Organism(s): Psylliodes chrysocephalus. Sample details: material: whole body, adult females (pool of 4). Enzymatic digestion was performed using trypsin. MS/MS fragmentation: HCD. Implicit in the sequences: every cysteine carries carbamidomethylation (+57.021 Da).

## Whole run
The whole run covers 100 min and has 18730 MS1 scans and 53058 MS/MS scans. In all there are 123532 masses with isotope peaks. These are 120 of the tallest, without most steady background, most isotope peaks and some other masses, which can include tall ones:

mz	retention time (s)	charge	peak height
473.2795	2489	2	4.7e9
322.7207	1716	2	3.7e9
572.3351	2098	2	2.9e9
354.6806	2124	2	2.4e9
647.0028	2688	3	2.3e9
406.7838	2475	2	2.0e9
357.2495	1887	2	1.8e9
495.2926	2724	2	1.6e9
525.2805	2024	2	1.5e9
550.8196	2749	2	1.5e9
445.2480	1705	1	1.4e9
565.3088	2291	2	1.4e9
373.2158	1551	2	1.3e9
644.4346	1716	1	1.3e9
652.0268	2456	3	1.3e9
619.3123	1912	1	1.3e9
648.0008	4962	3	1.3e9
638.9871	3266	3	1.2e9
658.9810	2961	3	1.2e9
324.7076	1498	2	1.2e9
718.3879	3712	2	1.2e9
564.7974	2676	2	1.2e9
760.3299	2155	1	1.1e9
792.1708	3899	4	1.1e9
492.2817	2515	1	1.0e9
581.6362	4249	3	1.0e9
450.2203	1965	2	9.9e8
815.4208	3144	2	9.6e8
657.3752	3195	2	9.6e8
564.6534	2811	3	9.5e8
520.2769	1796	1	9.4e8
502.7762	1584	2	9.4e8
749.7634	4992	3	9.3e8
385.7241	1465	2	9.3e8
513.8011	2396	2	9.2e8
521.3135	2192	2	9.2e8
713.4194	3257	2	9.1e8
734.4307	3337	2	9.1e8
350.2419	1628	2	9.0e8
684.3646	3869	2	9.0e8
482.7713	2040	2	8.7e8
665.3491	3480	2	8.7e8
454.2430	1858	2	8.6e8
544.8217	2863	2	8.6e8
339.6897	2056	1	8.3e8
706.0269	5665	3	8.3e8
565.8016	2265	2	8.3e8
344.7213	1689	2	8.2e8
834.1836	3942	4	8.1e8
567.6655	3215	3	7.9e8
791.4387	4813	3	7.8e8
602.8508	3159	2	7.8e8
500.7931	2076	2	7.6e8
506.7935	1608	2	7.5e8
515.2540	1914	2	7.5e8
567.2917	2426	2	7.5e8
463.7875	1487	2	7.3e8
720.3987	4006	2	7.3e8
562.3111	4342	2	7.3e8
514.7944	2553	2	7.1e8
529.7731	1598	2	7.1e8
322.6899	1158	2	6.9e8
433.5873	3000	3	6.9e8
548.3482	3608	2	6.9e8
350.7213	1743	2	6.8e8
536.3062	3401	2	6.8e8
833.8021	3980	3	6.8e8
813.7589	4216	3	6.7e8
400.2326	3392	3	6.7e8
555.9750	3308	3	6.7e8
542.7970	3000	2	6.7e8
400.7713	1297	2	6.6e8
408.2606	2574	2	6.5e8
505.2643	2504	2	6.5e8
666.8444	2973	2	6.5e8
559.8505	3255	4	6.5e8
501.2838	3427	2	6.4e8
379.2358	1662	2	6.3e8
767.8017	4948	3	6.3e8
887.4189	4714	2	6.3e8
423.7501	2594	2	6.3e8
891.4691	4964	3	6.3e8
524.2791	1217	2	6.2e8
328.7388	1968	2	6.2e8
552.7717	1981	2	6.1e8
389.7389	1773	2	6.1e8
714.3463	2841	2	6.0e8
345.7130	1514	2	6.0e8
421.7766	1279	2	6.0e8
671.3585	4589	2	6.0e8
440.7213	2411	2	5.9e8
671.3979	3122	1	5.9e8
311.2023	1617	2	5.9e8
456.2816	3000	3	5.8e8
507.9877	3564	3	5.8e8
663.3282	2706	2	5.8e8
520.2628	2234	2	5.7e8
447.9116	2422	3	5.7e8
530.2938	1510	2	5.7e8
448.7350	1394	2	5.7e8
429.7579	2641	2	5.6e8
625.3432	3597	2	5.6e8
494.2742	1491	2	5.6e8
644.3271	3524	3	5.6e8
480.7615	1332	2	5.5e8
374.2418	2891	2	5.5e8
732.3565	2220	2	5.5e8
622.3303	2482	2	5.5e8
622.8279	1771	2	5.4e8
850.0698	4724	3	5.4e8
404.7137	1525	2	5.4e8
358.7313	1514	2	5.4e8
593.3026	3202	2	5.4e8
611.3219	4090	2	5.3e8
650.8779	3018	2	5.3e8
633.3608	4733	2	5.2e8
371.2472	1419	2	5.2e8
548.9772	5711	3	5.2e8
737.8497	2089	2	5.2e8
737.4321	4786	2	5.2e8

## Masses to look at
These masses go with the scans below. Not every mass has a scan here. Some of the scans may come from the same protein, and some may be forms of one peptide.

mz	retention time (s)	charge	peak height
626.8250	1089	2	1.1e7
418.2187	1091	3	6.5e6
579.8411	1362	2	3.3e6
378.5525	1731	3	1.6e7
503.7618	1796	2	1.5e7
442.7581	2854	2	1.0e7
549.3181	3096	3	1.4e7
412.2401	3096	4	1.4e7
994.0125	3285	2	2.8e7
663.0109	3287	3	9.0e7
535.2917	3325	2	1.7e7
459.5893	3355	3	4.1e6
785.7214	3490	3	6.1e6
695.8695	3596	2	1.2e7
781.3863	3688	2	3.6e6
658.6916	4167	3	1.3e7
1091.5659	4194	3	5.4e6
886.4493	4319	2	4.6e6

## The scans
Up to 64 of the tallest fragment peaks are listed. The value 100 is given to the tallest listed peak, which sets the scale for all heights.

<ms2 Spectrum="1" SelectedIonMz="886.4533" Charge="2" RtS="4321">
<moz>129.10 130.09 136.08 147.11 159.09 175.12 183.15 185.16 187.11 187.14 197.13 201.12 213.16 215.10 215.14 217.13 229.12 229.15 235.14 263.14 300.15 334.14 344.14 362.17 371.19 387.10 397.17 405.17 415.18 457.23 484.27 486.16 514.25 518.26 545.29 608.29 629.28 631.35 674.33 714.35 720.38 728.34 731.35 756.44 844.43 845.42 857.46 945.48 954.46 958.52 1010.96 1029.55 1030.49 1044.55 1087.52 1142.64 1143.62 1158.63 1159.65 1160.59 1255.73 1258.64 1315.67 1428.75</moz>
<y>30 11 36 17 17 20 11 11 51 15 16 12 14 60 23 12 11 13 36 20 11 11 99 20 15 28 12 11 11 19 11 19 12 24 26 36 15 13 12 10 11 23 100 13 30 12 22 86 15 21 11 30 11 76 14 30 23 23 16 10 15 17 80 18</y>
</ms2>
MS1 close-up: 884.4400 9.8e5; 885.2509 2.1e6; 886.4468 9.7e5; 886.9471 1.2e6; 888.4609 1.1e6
Plausible peptides:
1) DVEIGDVVTIGECRPL (firm)
Fragment annotation: a2 (187.11), TI-CO internal (187.14), TI-H2O internal (197.13), VT internal (201.12), b2 (215.10), TI internal (215.14), VE internal (229.12), y2 (229.15), EIG internal (300.15), b3 (344.14), GDVV internal (371.19), EIGD internal (415.18), b4 (457.23), b5 (514.25), y4 (545.29), b6 (629.28), y5 (674.33), b7 (728.34), y6 (731.35), y7 (844.43), y8 (945.48), y9 (1044.55), y10 (1143.62), y11 (1258.64), y12 (1315.67), y13 (1428.75)

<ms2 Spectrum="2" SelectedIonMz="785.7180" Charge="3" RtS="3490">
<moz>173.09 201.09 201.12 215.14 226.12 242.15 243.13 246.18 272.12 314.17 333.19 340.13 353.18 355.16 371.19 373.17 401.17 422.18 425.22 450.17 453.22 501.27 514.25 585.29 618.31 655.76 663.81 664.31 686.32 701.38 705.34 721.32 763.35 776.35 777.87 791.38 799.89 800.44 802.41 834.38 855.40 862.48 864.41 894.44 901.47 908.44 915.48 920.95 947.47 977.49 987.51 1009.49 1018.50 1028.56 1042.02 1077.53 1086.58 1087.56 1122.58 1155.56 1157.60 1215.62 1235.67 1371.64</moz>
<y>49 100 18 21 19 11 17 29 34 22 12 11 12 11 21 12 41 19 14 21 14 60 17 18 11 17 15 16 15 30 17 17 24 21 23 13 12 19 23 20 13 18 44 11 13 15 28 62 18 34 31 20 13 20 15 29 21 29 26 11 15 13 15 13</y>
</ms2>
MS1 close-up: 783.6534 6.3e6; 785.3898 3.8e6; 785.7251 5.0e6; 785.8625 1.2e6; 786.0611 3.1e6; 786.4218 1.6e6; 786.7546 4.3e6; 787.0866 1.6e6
Plausible peptides:
1) AEAEIIEQVTDHAIESGAEDVK via the M+1 peak (firm)
Fragment annotation: a2 (173.09), b2 (201.09), EI-CO internal (215.14), EI internal (243.13), y2 (246.18), b3 (272.12), AEI internal (314.17), IEQ-H2O internal (353.18), IEQ internal (371.19), a4 (373.17), b4 (401.17), b5 (514.25), y6 (618.31), y13^2 (686.32), y7 (705.34), y15-NH3^2 (791.38), y15^2 (799.89), y8 (834.38), y16-H2O^2 (855.40), y16^2 (864.41), y17^2 (920.95), y9 (947.47), y18^2 (977.49), y10 (1018.50), y19^2 (1042.02), y20^2 (1077.53), y11 (1155.56), y13 (1371.64)

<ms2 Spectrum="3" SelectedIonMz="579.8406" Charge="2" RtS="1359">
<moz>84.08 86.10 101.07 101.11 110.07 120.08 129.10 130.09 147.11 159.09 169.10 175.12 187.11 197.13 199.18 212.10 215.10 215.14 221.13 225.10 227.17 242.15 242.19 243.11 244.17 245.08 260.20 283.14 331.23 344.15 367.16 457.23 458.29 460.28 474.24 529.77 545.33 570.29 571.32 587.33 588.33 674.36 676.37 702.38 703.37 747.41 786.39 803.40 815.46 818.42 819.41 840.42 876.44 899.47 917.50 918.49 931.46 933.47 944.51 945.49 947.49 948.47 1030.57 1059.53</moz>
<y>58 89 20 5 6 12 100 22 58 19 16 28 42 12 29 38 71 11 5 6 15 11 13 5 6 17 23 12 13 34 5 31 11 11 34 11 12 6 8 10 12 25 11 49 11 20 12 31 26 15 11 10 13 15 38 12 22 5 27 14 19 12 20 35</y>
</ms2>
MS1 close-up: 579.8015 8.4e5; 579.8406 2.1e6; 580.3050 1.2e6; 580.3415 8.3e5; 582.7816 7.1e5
Plausible peptides:
1) KLVEDSNLIK (firm)
Fragment annotation: immonium K-NH3 (84.08), immonium L/I (86.10), a1 (101.11), y1-H2O (129.10), y1-NH3 (130.09), y1 (147.11), b2 (242.19), y2 (260.20), prec-NH3^2 (571.32), b7 (786.39), y7 (818.42), y8 (917.50), y9 (1030.57)
Probably co-isolated: VDELNQEAIK [z=2] - b2 (215.10), y3 (331.23), b3 (344.15), b4 (457.23), y4 (460.28), y6 (702.38), y7 (815.46), y9 (1059.53)

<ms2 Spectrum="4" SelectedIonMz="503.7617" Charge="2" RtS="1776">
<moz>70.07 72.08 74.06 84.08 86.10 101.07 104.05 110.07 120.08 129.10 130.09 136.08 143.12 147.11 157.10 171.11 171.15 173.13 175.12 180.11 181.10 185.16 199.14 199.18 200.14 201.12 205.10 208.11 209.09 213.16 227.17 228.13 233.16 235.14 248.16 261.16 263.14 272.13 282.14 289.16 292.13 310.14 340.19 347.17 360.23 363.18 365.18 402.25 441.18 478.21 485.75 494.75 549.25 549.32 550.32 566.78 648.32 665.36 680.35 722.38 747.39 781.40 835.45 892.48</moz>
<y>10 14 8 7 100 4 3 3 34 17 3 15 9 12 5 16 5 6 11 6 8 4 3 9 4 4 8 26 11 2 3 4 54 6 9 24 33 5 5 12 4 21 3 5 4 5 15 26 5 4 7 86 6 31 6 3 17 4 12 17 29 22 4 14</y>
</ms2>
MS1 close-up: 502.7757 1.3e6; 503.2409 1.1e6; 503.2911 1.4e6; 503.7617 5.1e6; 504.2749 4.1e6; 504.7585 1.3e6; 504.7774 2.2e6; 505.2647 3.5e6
Plausible peptides:
1) QPTMFLNR (firm)
Fragment annotation: immonium P (70.07), immonium T (74.06), immonium L/I (86.10), a1 (101.07), immonium M (104.05), immonium F (120.08), y1 (175.12), LN-CO internal (200.14), b2-H2O (208.11), b2-NH3 (209.09), LN internal (228.13), FL-CO internal (233.16), FL internal (261.16), y2-NH3 (272.13), y2 (289.16), b3-NH3 (310.14), y3 (402.25), b4-NH3 (441.18), prec-H2O^2 (494.75), y4 (549.32), y5 (680.35), y6 (781.40)

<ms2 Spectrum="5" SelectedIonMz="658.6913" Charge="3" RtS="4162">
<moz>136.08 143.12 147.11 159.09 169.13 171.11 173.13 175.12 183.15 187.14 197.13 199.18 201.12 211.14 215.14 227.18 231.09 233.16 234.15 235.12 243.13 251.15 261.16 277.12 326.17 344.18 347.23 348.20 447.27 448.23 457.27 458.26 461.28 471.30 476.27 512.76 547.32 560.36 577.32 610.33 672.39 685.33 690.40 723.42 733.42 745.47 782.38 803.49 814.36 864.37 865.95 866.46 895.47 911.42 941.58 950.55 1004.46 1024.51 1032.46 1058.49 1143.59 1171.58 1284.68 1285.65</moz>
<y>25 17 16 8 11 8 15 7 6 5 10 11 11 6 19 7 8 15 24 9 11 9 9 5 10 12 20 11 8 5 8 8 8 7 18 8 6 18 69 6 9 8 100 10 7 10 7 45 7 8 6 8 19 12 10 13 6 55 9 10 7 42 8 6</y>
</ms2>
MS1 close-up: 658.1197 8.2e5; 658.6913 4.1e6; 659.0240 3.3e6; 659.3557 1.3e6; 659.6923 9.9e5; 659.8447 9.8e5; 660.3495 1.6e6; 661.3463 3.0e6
Plausible peptides:
1) IPHLVYGDEFLLTELSK (firm)
Fragment annotation: immonium Y (136.08), y1 (147.11), LS-CO internal (173.13), a2 (183.15), LT-CO internal (187.14), LT-H2O internal (197.13), LL-CO internal (199.18), LS internal (201.12), b2 (211.14), LT internal (215.14), LL internal (227.18), FL-CO internal (233.16), y2 (234.15), PH internal (235.12), EL internal (243.13), HL internal (251.15), FL internal (261.16), EF internal (277.12), LTE-H2O internal (326.17), LTE internal (344.18), y3 (347.23), b3 (348.20), PHLV internal (447.27), b8^2 (448.23), y4-H2O (458.26), b4 (461.28), y4 (476.27), b9^2 (512.76), b5 (560.36), y5 (577.32), PHLVY internal (610.33), y6-H2O (672.39), y6 (690.40), b6 (723.42), y7 (803.49), b8 (895.47), y8 (950.55), b9 (1024.51), a10 (1143.59), b10 (1171.58), b11 (1284.68)

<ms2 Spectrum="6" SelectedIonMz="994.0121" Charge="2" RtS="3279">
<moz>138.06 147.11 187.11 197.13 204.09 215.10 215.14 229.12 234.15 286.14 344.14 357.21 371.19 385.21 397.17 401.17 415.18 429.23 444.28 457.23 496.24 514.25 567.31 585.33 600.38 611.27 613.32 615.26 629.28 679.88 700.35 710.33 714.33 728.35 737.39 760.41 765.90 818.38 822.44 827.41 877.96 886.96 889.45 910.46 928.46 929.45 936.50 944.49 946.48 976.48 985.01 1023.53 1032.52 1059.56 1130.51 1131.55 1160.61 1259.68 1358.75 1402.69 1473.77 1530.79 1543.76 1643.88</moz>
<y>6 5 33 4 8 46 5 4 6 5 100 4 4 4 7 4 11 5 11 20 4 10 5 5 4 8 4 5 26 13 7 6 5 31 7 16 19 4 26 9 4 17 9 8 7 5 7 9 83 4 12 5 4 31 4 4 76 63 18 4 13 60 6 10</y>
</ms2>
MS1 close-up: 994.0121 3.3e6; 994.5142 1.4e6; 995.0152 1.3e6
Compared with scan 1, the neutral mass is about 215.12 Da heavier. Shared peaks include scan 1's b2, b3, b4, b5, b6 and b7. Moved by the same mass: scan 1's y2 to 444.28 (y4 here), y4 to 760.41 (y6 here), y5 to 889.45 (y7 here), y6 to 946.48 (y8 here), y7 to 1059.56 (y9 here).
Plausible peptides:
1) DVEIGDVVTIGECRPLSK (firm)
Fragment annotation: y1 (147.11), a2 (187.11), TI-H2O internal (197.13), b2 (215.10), TI internal (215.14), VE internal (229.12), y2 (234.15), IGD internal (286.14), b3 (344.14), GDVV internal (371.19), IGDV internal (385.21), EIGD internal (415.18), a4 (429.23), y4 (444.28), b4 (457.23), b5-H2O (496.24), b5 (514.25), y5 (600.38), b6-H2O (611.27), b6 (629.28), y12^2 (679.88), a7 (700.35), b7-H2O (710.33), b7 (728.35), y13^2 (737.39), y6 (760.41), y14^2 (765.90), y15^2 (822.44), b8 (827.41), y16-H2O^2 (877.96), y16^2 (886.96), y7 (889.45), b9-H2O (910.46), b9 (928.46), y8-NH3 (929.45), y17^2 (936.50), y8 (946.48), prec-H2O^2 (985.01), b10-H2O (1023.53), y9 (1059.56), y10 (1160.61), y11 (1259.68), y12 (1358.75), y13 (1473.77), y14 (1530.79), y15 (1643.88)

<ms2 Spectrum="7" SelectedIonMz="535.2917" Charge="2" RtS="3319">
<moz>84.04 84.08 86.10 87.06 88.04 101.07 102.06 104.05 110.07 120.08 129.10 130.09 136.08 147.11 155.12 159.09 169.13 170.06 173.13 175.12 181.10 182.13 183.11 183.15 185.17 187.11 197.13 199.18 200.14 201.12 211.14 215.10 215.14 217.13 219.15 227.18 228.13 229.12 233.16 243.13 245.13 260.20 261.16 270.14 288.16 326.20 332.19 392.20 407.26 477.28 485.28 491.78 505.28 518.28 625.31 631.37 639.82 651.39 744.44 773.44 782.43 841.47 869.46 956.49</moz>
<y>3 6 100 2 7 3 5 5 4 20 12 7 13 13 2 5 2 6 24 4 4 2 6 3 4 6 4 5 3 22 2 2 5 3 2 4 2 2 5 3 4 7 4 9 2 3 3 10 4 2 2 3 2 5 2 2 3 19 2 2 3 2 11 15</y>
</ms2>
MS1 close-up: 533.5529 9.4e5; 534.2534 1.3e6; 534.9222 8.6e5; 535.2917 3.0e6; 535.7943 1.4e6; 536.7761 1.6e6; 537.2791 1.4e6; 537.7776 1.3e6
Plausible peptides:
1) ISSMPFFIK (firm)
Fragment annotation: immonium K-NH3 (84.08), immonium L/I (86.10), immonium M (104.05), immonium F (120.08), y1-H2O (129.10), y1-NH3 (130.09), y1 (147.11), a2 (173.13), b2-H2O (183.11), b2 (201.12), PF-CO internal (217.13), FI-CO internal (233.16), PF internal (245.13), y2 (260.20), FI internal (261.16), b3-H2O (270.14), b3 (288.16), y5^2 (326.20), PFF internal (392.20), y3 (407.26), PFFI internal (505.28), y5 (651.39), y6 (782.43), y7 (869.46), y8 (956.49)

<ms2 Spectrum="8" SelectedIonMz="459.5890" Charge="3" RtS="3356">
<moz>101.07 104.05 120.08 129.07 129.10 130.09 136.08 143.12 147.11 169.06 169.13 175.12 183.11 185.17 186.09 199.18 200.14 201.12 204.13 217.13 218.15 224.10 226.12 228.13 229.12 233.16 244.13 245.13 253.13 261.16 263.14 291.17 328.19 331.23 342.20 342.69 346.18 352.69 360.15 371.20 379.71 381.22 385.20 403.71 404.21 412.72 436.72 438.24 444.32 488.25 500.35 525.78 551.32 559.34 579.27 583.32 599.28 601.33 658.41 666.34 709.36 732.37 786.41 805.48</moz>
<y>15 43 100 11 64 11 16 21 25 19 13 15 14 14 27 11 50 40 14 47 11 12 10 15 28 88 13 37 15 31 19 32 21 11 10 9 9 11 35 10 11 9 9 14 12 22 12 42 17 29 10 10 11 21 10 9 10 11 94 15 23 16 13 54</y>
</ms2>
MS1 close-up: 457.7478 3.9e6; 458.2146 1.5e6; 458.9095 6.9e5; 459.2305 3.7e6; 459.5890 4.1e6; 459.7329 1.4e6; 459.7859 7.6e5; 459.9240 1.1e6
Plausible peptides:
1) NLVDLIDNVKPH (tentative)
Fragment annotation: a2 (200.14), b2 (228.13), y2 (253.13), y6-H2O^2 (346.18), y3 (381.22), y9^2 (525.78), y6 (709.36)

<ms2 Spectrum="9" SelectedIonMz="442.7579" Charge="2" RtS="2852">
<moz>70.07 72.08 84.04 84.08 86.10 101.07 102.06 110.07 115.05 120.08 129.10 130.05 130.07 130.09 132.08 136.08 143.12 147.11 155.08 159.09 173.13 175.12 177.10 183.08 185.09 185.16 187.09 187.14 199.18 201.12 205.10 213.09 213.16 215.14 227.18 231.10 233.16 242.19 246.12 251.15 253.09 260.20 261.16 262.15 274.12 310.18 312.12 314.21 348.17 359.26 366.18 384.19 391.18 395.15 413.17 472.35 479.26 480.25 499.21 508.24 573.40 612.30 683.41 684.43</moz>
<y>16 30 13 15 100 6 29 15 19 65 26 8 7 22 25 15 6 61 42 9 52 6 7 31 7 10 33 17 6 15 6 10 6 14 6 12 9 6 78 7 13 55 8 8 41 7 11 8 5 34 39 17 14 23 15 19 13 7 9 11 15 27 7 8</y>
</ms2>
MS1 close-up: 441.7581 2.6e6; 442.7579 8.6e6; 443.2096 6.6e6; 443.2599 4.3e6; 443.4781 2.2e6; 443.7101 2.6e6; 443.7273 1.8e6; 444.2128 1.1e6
Plausible peptides:
1) [Gln->pyro-Glu]-QAETLVLK (firm)
Fragment annotation: immonium V (72.08), a1 (84.04), immonium K-NH3 (84.08), immonium L/I (86.10), immonium Q (101.07), immonium E (102.06), y1-H2O (129.10), y1-NH3 (130.09), y1 (147.11), a2 (155.08), b2 (183.08), y2-H2O (242.19), y2 (260.20), b3 (312.12), TLV internal (314.21), y3 (359.26), b4-H2O (395.15), b4 (413.17), y4 (472.35), b5-H2O (508.24), y5 (573.40), y6-H2O (684.43)

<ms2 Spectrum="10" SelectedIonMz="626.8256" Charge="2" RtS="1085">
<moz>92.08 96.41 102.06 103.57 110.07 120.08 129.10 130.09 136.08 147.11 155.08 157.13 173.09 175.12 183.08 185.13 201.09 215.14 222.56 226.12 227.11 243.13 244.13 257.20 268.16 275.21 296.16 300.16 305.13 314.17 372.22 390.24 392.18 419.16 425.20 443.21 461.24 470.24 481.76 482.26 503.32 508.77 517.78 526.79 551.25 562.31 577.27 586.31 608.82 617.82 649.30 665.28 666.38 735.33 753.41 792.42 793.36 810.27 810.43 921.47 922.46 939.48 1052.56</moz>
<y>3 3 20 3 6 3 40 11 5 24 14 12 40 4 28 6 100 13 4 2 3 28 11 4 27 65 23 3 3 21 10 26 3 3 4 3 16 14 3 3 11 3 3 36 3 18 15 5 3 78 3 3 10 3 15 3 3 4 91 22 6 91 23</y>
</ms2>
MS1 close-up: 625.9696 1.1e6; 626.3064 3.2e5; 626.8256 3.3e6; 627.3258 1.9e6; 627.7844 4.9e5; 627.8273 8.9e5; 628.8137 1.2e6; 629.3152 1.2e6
Plausible peptides:
1) EAIEGSYIDKK (firm)
Fragment annotation: a1 (102.06), y1-H2O (129.10), y1-NH3 (130.09), immonium Y (136.08), y1 (147.11), AI-CO internal (157.13), a2 (173.09), b2-H2O (183.08), AI internal (185.13), b2 (201.09), IE-CO internal (215.14), IE internal (243.13), DK internal (244.13), y2-H2O (257.20), y2 (275.21), b3-H2O (296.16), IEG internal (300.16), b3 (314.17), y3-H2O (372.22), y3 (390.24), b4-H2O (425.20), b4 (443.21), y8-H2O^2 (461.24), y8^2 (470.24), y4 (503.32), y9-H2O^2 (517.78), y9^2 (526.79), prec-H2O^2 (617.82), y5 (666.38), y6 (753.41), y7-H2O (792.42), y7 (810.43), y8-H2O (921.47), y8-NH3 (922.46), y8 (939.48), y9 (1052.56)

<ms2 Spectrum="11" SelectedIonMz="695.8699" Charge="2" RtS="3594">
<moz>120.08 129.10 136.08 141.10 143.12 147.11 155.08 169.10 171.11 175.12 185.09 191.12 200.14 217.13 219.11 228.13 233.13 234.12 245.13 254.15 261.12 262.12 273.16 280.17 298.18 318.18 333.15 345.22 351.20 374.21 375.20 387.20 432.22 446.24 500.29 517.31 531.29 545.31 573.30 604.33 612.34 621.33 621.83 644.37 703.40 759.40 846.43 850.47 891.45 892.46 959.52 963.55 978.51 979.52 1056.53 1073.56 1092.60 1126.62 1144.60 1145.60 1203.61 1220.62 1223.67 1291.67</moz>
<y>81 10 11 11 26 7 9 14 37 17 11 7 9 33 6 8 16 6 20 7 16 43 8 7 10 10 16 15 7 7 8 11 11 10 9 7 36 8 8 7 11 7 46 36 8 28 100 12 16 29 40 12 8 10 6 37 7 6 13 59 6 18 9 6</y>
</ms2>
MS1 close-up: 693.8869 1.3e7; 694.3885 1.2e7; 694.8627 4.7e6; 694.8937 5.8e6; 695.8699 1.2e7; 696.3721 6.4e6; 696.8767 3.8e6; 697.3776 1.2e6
Plausible peptides:
1) VAFNLSDIGEGIR (firm)
Fragment annotation: immonium F (120.08), a2 (143.12), b2 (171.11), y1 (175.12), AF-CO internal (191.12), NL-CO internal (200.14), AF internal (219.11), NL internal (228.13), FN-CO internal (234.12), FN internal (262.12), b3 (318.18), AFN internal (333.15), y3 (345.22), FNL internal (375.20), b4 (432.22), AFNL internal (446.24), a5 (517.31), y5 (531.29), b5 (545.31), y6 (644.37), y7 (759.40), y8 (846.43), y9 (959.52), y10-NH3 (1056.53), y10 (1073.56), y11-NH3 (1203.61), y11 (1220.62), y12 (1291.67)

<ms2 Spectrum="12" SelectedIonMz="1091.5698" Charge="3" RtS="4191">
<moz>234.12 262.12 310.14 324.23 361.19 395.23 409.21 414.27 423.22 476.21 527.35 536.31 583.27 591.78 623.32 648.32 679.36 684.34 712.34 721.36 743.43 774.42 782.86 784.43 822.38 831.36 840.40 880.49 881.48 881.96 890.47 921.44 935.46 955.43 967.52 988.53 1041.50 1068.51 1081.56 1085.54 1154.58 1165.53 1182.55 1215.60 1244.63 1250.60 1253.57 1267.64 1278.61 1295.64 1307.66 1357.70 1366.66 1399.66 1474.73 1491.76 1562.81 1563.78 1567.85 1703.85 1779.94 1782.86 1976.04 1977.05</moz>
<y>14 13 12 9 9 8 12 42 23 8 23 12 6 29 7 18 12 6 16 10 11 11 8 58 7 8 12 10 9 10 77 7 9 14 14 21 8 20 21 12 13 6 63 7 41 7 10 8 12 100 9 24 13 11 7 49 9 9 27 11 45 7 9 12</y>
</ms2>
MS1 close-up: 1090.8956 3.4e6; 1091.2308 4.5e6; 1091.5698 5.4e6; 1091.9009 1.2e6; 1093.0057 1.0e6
Plausible peptides:
1) NFVDVHQDLNIPVPDPIIYNSHTDLPVAK via the M+2 peak (firm)
Fragment annotation: a2 (234.12), b2 (262.12), PDP internal (310.14), PII internal (324.23), b3 (361.19), PVPD internal (409.21), y4 (414.27), PDPI internal (423.22), b4 (476.21), y5 (527.35), PDPII internal (536.31), b10-NH3^2 (583.27), b10^2 (591.78), b11^2 (648.32), y12^2 (679.36), a6 (684.34), b6 (712.34), y7 (743.43), y14^2 (784.43), b7 (840.40), y8 (880.49), y16-NH3^2 (881.96), y16^2 (890.47), b8 (955.43), y9 (967.52), y18^2 (988.53), b9 (1068.51), y10 (1081.56), b10-NH3 (1165.53), b10 (1182.55), y11 (1244.63), a11 (1267.64), b11-NH3 (1278.61), b11 (1295.64), y12 (1357.70), b13-NH3 (1474.73), b13 (1491.76), y14 (1567.85), b15 (1703.85), y16 (1779.94), y18 (1976.04), y18 iso1 (1977.05)

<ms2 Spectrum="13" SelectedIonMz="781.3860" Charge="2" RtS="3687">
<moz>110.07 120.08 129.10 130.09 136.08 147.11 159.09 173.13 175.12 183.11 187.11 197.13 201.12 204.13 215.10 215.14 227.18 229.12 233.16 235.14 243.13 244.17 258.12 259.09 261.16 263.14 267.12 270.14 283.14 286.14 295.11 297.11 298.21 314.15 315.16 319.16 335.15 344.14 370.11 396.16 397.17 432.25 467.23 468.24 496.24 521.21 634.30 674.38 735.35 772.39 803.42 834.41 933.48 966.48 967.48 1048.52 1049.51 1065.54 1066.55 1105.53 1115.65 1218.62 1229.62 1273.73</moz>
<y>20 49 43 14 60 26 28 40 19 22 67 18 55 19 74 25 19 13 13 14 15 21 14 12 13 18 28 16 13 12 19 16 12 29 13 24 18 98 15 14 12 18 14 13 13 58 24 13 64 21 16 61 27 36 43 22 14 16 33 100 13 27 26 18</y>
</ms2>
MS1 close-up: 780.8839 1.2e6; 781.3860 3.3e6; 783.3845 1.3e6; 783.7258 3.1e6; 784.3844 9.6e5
Relative to scan 1, the neutral mass is about 210.13 Da lighter. Shared peaks include scan 1's b2 and b3. Moved by the same mass: scan 1's y4 to 335.15 (y2 here), y6 to 521.21 (y4 here), y7 to 634.30 (y5 here), y8 to 735.35 (y6 here), y9 to 834.41 (y7 here).
Plausible peptides:
1) DVEIGDVVTIGECR (good)
Fragment annotation: y1 (175.12), a2 (187.11), b2 (215.10), IGD internal (286.14), y2 (335.15), b3 (344.14), b5-H2O (496.24), y4 (521.21), y5 (634.30), y6 (735.35), y7 (834.41), y8 (933.48), y9 (1048.52), y10 (1105.53), y11 (1218.62)

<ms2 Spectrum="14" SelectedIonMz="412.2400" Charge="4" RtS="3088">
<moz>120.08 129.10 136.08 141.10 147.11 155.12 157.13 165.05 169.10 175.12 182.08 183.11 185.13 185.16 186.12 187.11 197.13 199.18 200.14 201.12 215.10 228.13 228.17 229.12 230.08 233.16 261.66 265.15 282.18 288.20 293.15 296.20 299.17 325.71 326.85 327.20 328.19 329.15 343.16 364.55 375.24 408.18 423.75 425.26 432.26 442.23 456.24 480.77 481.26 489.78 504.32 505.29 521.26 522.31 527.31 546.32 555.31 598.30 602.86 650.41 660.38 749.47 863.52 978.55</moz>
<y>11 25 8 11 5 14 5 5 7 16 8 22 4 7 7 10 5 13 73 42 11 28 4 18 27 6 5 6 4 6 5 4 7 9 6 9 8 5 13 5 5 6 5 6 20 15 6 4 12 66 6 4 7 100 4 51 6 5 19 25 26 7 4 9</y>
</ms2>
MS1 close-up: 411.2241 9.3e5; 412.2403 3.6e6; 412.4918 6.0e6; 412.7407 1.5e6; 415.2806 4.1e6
Plausible peptides:
1) NLVDLIDNVKPHIR (firm)
Fragment annotation: y1 (175.12), VD-CO internal (187.11), a2 (200.14), DL-CO internal (201.12), VD internal (215.10), b2 (228.13), VK internal (228.17), DL internal (229.12), DN internal (230.08), y4^2 (261.66), y2 (288.20), y5^2 (325.71), y8^3 (326.85), b3 (327.20), LVD internal (328.19), DNV internal (329.15), IDN internal (343.16), y9^3 (364.55), y6^2 (375.24), y7-NH3^2 (423.75), y3 (425.26), y7^2 (432.26), b4 (442.23), LIDN internal (456.24), y8-H2O^2 (480.77), y8-NH3^2 (481.26), y8^2 (489.78), y4-NH3 (505.29), y4 (522.31), y9^2 (546.32), b5 (555.31), y10^2 (602.86), y5 (650.41), y11^2 (660.38), y6 (749.47), y7 (863.52), y8 (978.55)

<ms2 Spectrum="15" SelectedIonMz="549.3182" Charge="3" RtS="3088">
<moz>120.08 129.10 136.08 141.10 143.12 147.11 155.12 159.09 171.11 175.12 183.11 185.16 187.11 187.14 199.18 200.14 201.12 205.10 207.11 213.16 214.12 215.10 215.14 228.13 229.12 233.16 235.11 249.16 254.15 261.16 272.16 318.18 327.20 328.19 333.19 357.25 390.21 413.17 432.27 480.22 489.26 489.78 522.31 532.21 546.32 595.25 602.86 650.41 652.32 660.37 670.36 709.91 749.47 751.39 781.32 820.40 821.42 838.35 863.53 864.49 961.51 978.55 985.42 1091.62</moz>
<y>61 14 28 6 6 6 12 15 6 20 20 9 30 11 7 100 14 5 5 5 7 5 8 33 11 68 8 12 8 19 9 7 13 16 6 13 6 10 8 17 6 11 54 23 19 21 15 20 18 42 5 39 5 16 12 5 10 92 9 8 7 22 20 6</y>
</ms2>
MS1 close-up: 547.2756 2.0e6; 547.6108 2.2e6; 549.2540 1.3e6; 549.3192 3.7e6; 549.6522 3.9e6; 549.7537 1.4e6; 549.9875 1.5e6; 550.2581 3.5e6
The same neutral mass as scan 14, at another charge and at about the same time. Shared peaks include scan 14's y6, y7, y7^2, y8, y8^2, y9^2, y10^2 and y11^2.
Plausible peptides:
1) NLVDLIDNVKPHIR (firm)
Fragment annotation: y1 (175.12), a2 (200.14), b2 (228.13), b3 (327.20), LVD internal (328.19), y7^2 (432.27), y8^2 (489.78), y4 (522.31), y9^2 (546.32), y10^2 (602.86), y5 (650.41), y11^2 (660.37), y12^2 (709.91), y6 (749.47), y7 (863.53), y8-NH3 (961.51), y8 (978.55), y9 (1091.62)

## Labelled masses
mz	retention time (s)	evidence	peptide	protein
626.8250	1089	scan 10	EAIEGSYIDKK	Small ribosomal subunit protein uS17 (A0A9P0DEX2)
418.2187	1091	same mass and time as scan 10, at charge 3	EAIEGSYIDKK	Small ribosomal subunit protein uS17 (A0A9P0DEX2)
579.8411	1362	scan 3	KLVEDSNLIK	Proteasome activator complex subunit 3 (A0A9P0G782)
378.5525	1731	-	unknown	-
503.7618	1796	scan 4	QPTMFLNR	Small ribosomal subunit protein uS17 (A0A9P0DEX2)
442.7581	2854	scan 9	[Gln->pyro-Glu]-QAETLVLK	Proteasome activator complex subunit 3 (A0A9P0G782)
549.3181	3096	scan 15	NLVDLIDNVKPHIR	Proteasome activator complex subunit 3 (A0A9P0G782)
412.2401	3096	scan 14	NLVDLIDNVKPHIR	Proteasome activator complex subunit 3 (A0A9P0G782)
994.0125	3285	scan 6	DVEIGDVVTIGECRPLSK	Small ribosomal subunit protein uS17 (A0A9P0DEX2)
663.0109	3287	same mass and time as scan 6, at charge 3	DVEIGDVVTIGECRPLSK	Small ribosomal subunit protein uS17 (A0A9P0DEX2)
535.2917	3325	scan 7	ISSMPFFIK	Dihydrolipoamide acetyltransferase component of pyruvate dehydrogenase complex (A0A9P0DAZ0)
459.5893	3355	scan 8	NLVDLIDNVKPH (uncertain)	Proteasome activator complex subunit 3 (A0A9P0G782), if the peptide is right
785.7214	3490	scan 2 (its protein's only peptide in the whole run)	AEAEIIEQVTDHAIESGAEDVK via the M+1 peak	Translational activator of cytochrome c oxidase 1 (A0A9P0GJW9) (rests on one peptide)
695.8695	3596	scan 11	VAFNLSDIGEGIR	Dihydrolipoamide acetyltransferase component of pyruvate dehydrogenase complex (A0A9P0DAZ0)
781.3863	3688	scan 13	DVEIGDVVTIGECR	Small ribosomal subunit protein uS17 (A0A9P0DEX2)
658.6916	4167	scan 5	IPHLVYGDEFLLTELSK	Dihydrolipoamide acetyltransferase component of pyruvate dehydrogenase complex (A0A9P0DAZ0)
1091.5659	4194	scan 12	NFVDVHQDLNIPVPDPIIYNSHTDLPVAK via the M+2 peak	Proteasome activator complex subunit 3 (A0A9P0G782)
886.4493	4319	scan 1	DVEIGDVVTIGECRPL	Small ribosomal subunit protein uS17 (A0A9P0DEX2)

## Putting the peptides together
- Scans 1, 4, 6, 10 and 13: 5 peptides of Small ribosomal subunit protein uS17 (PSYICH_LOCUS15155, A0A9P0DEX2). These scans cover residues 12-19, 46-56 and 116-133 of its 155 residues.
- Scans 3, 9, 12, 14 and 15: 4 peptides of Proteasome activator complex subunit 3 (PSYICH_LOCUS844, A0A9P0G782). These scans cover residues 33-40, 62-90 and 114-137 of its 255 residues. Scan 8 may belong here too.
- Scans 5, 7 and 11: 3 peptides of Dihydrolipoamide acetyltransferase component of pyruvate dehydrogenase complex (PSYICH_LOCUS15069, A0A9P0DAZ0). These scans cover residues 31-43, 223-239 and 252-260 of its 428 residues.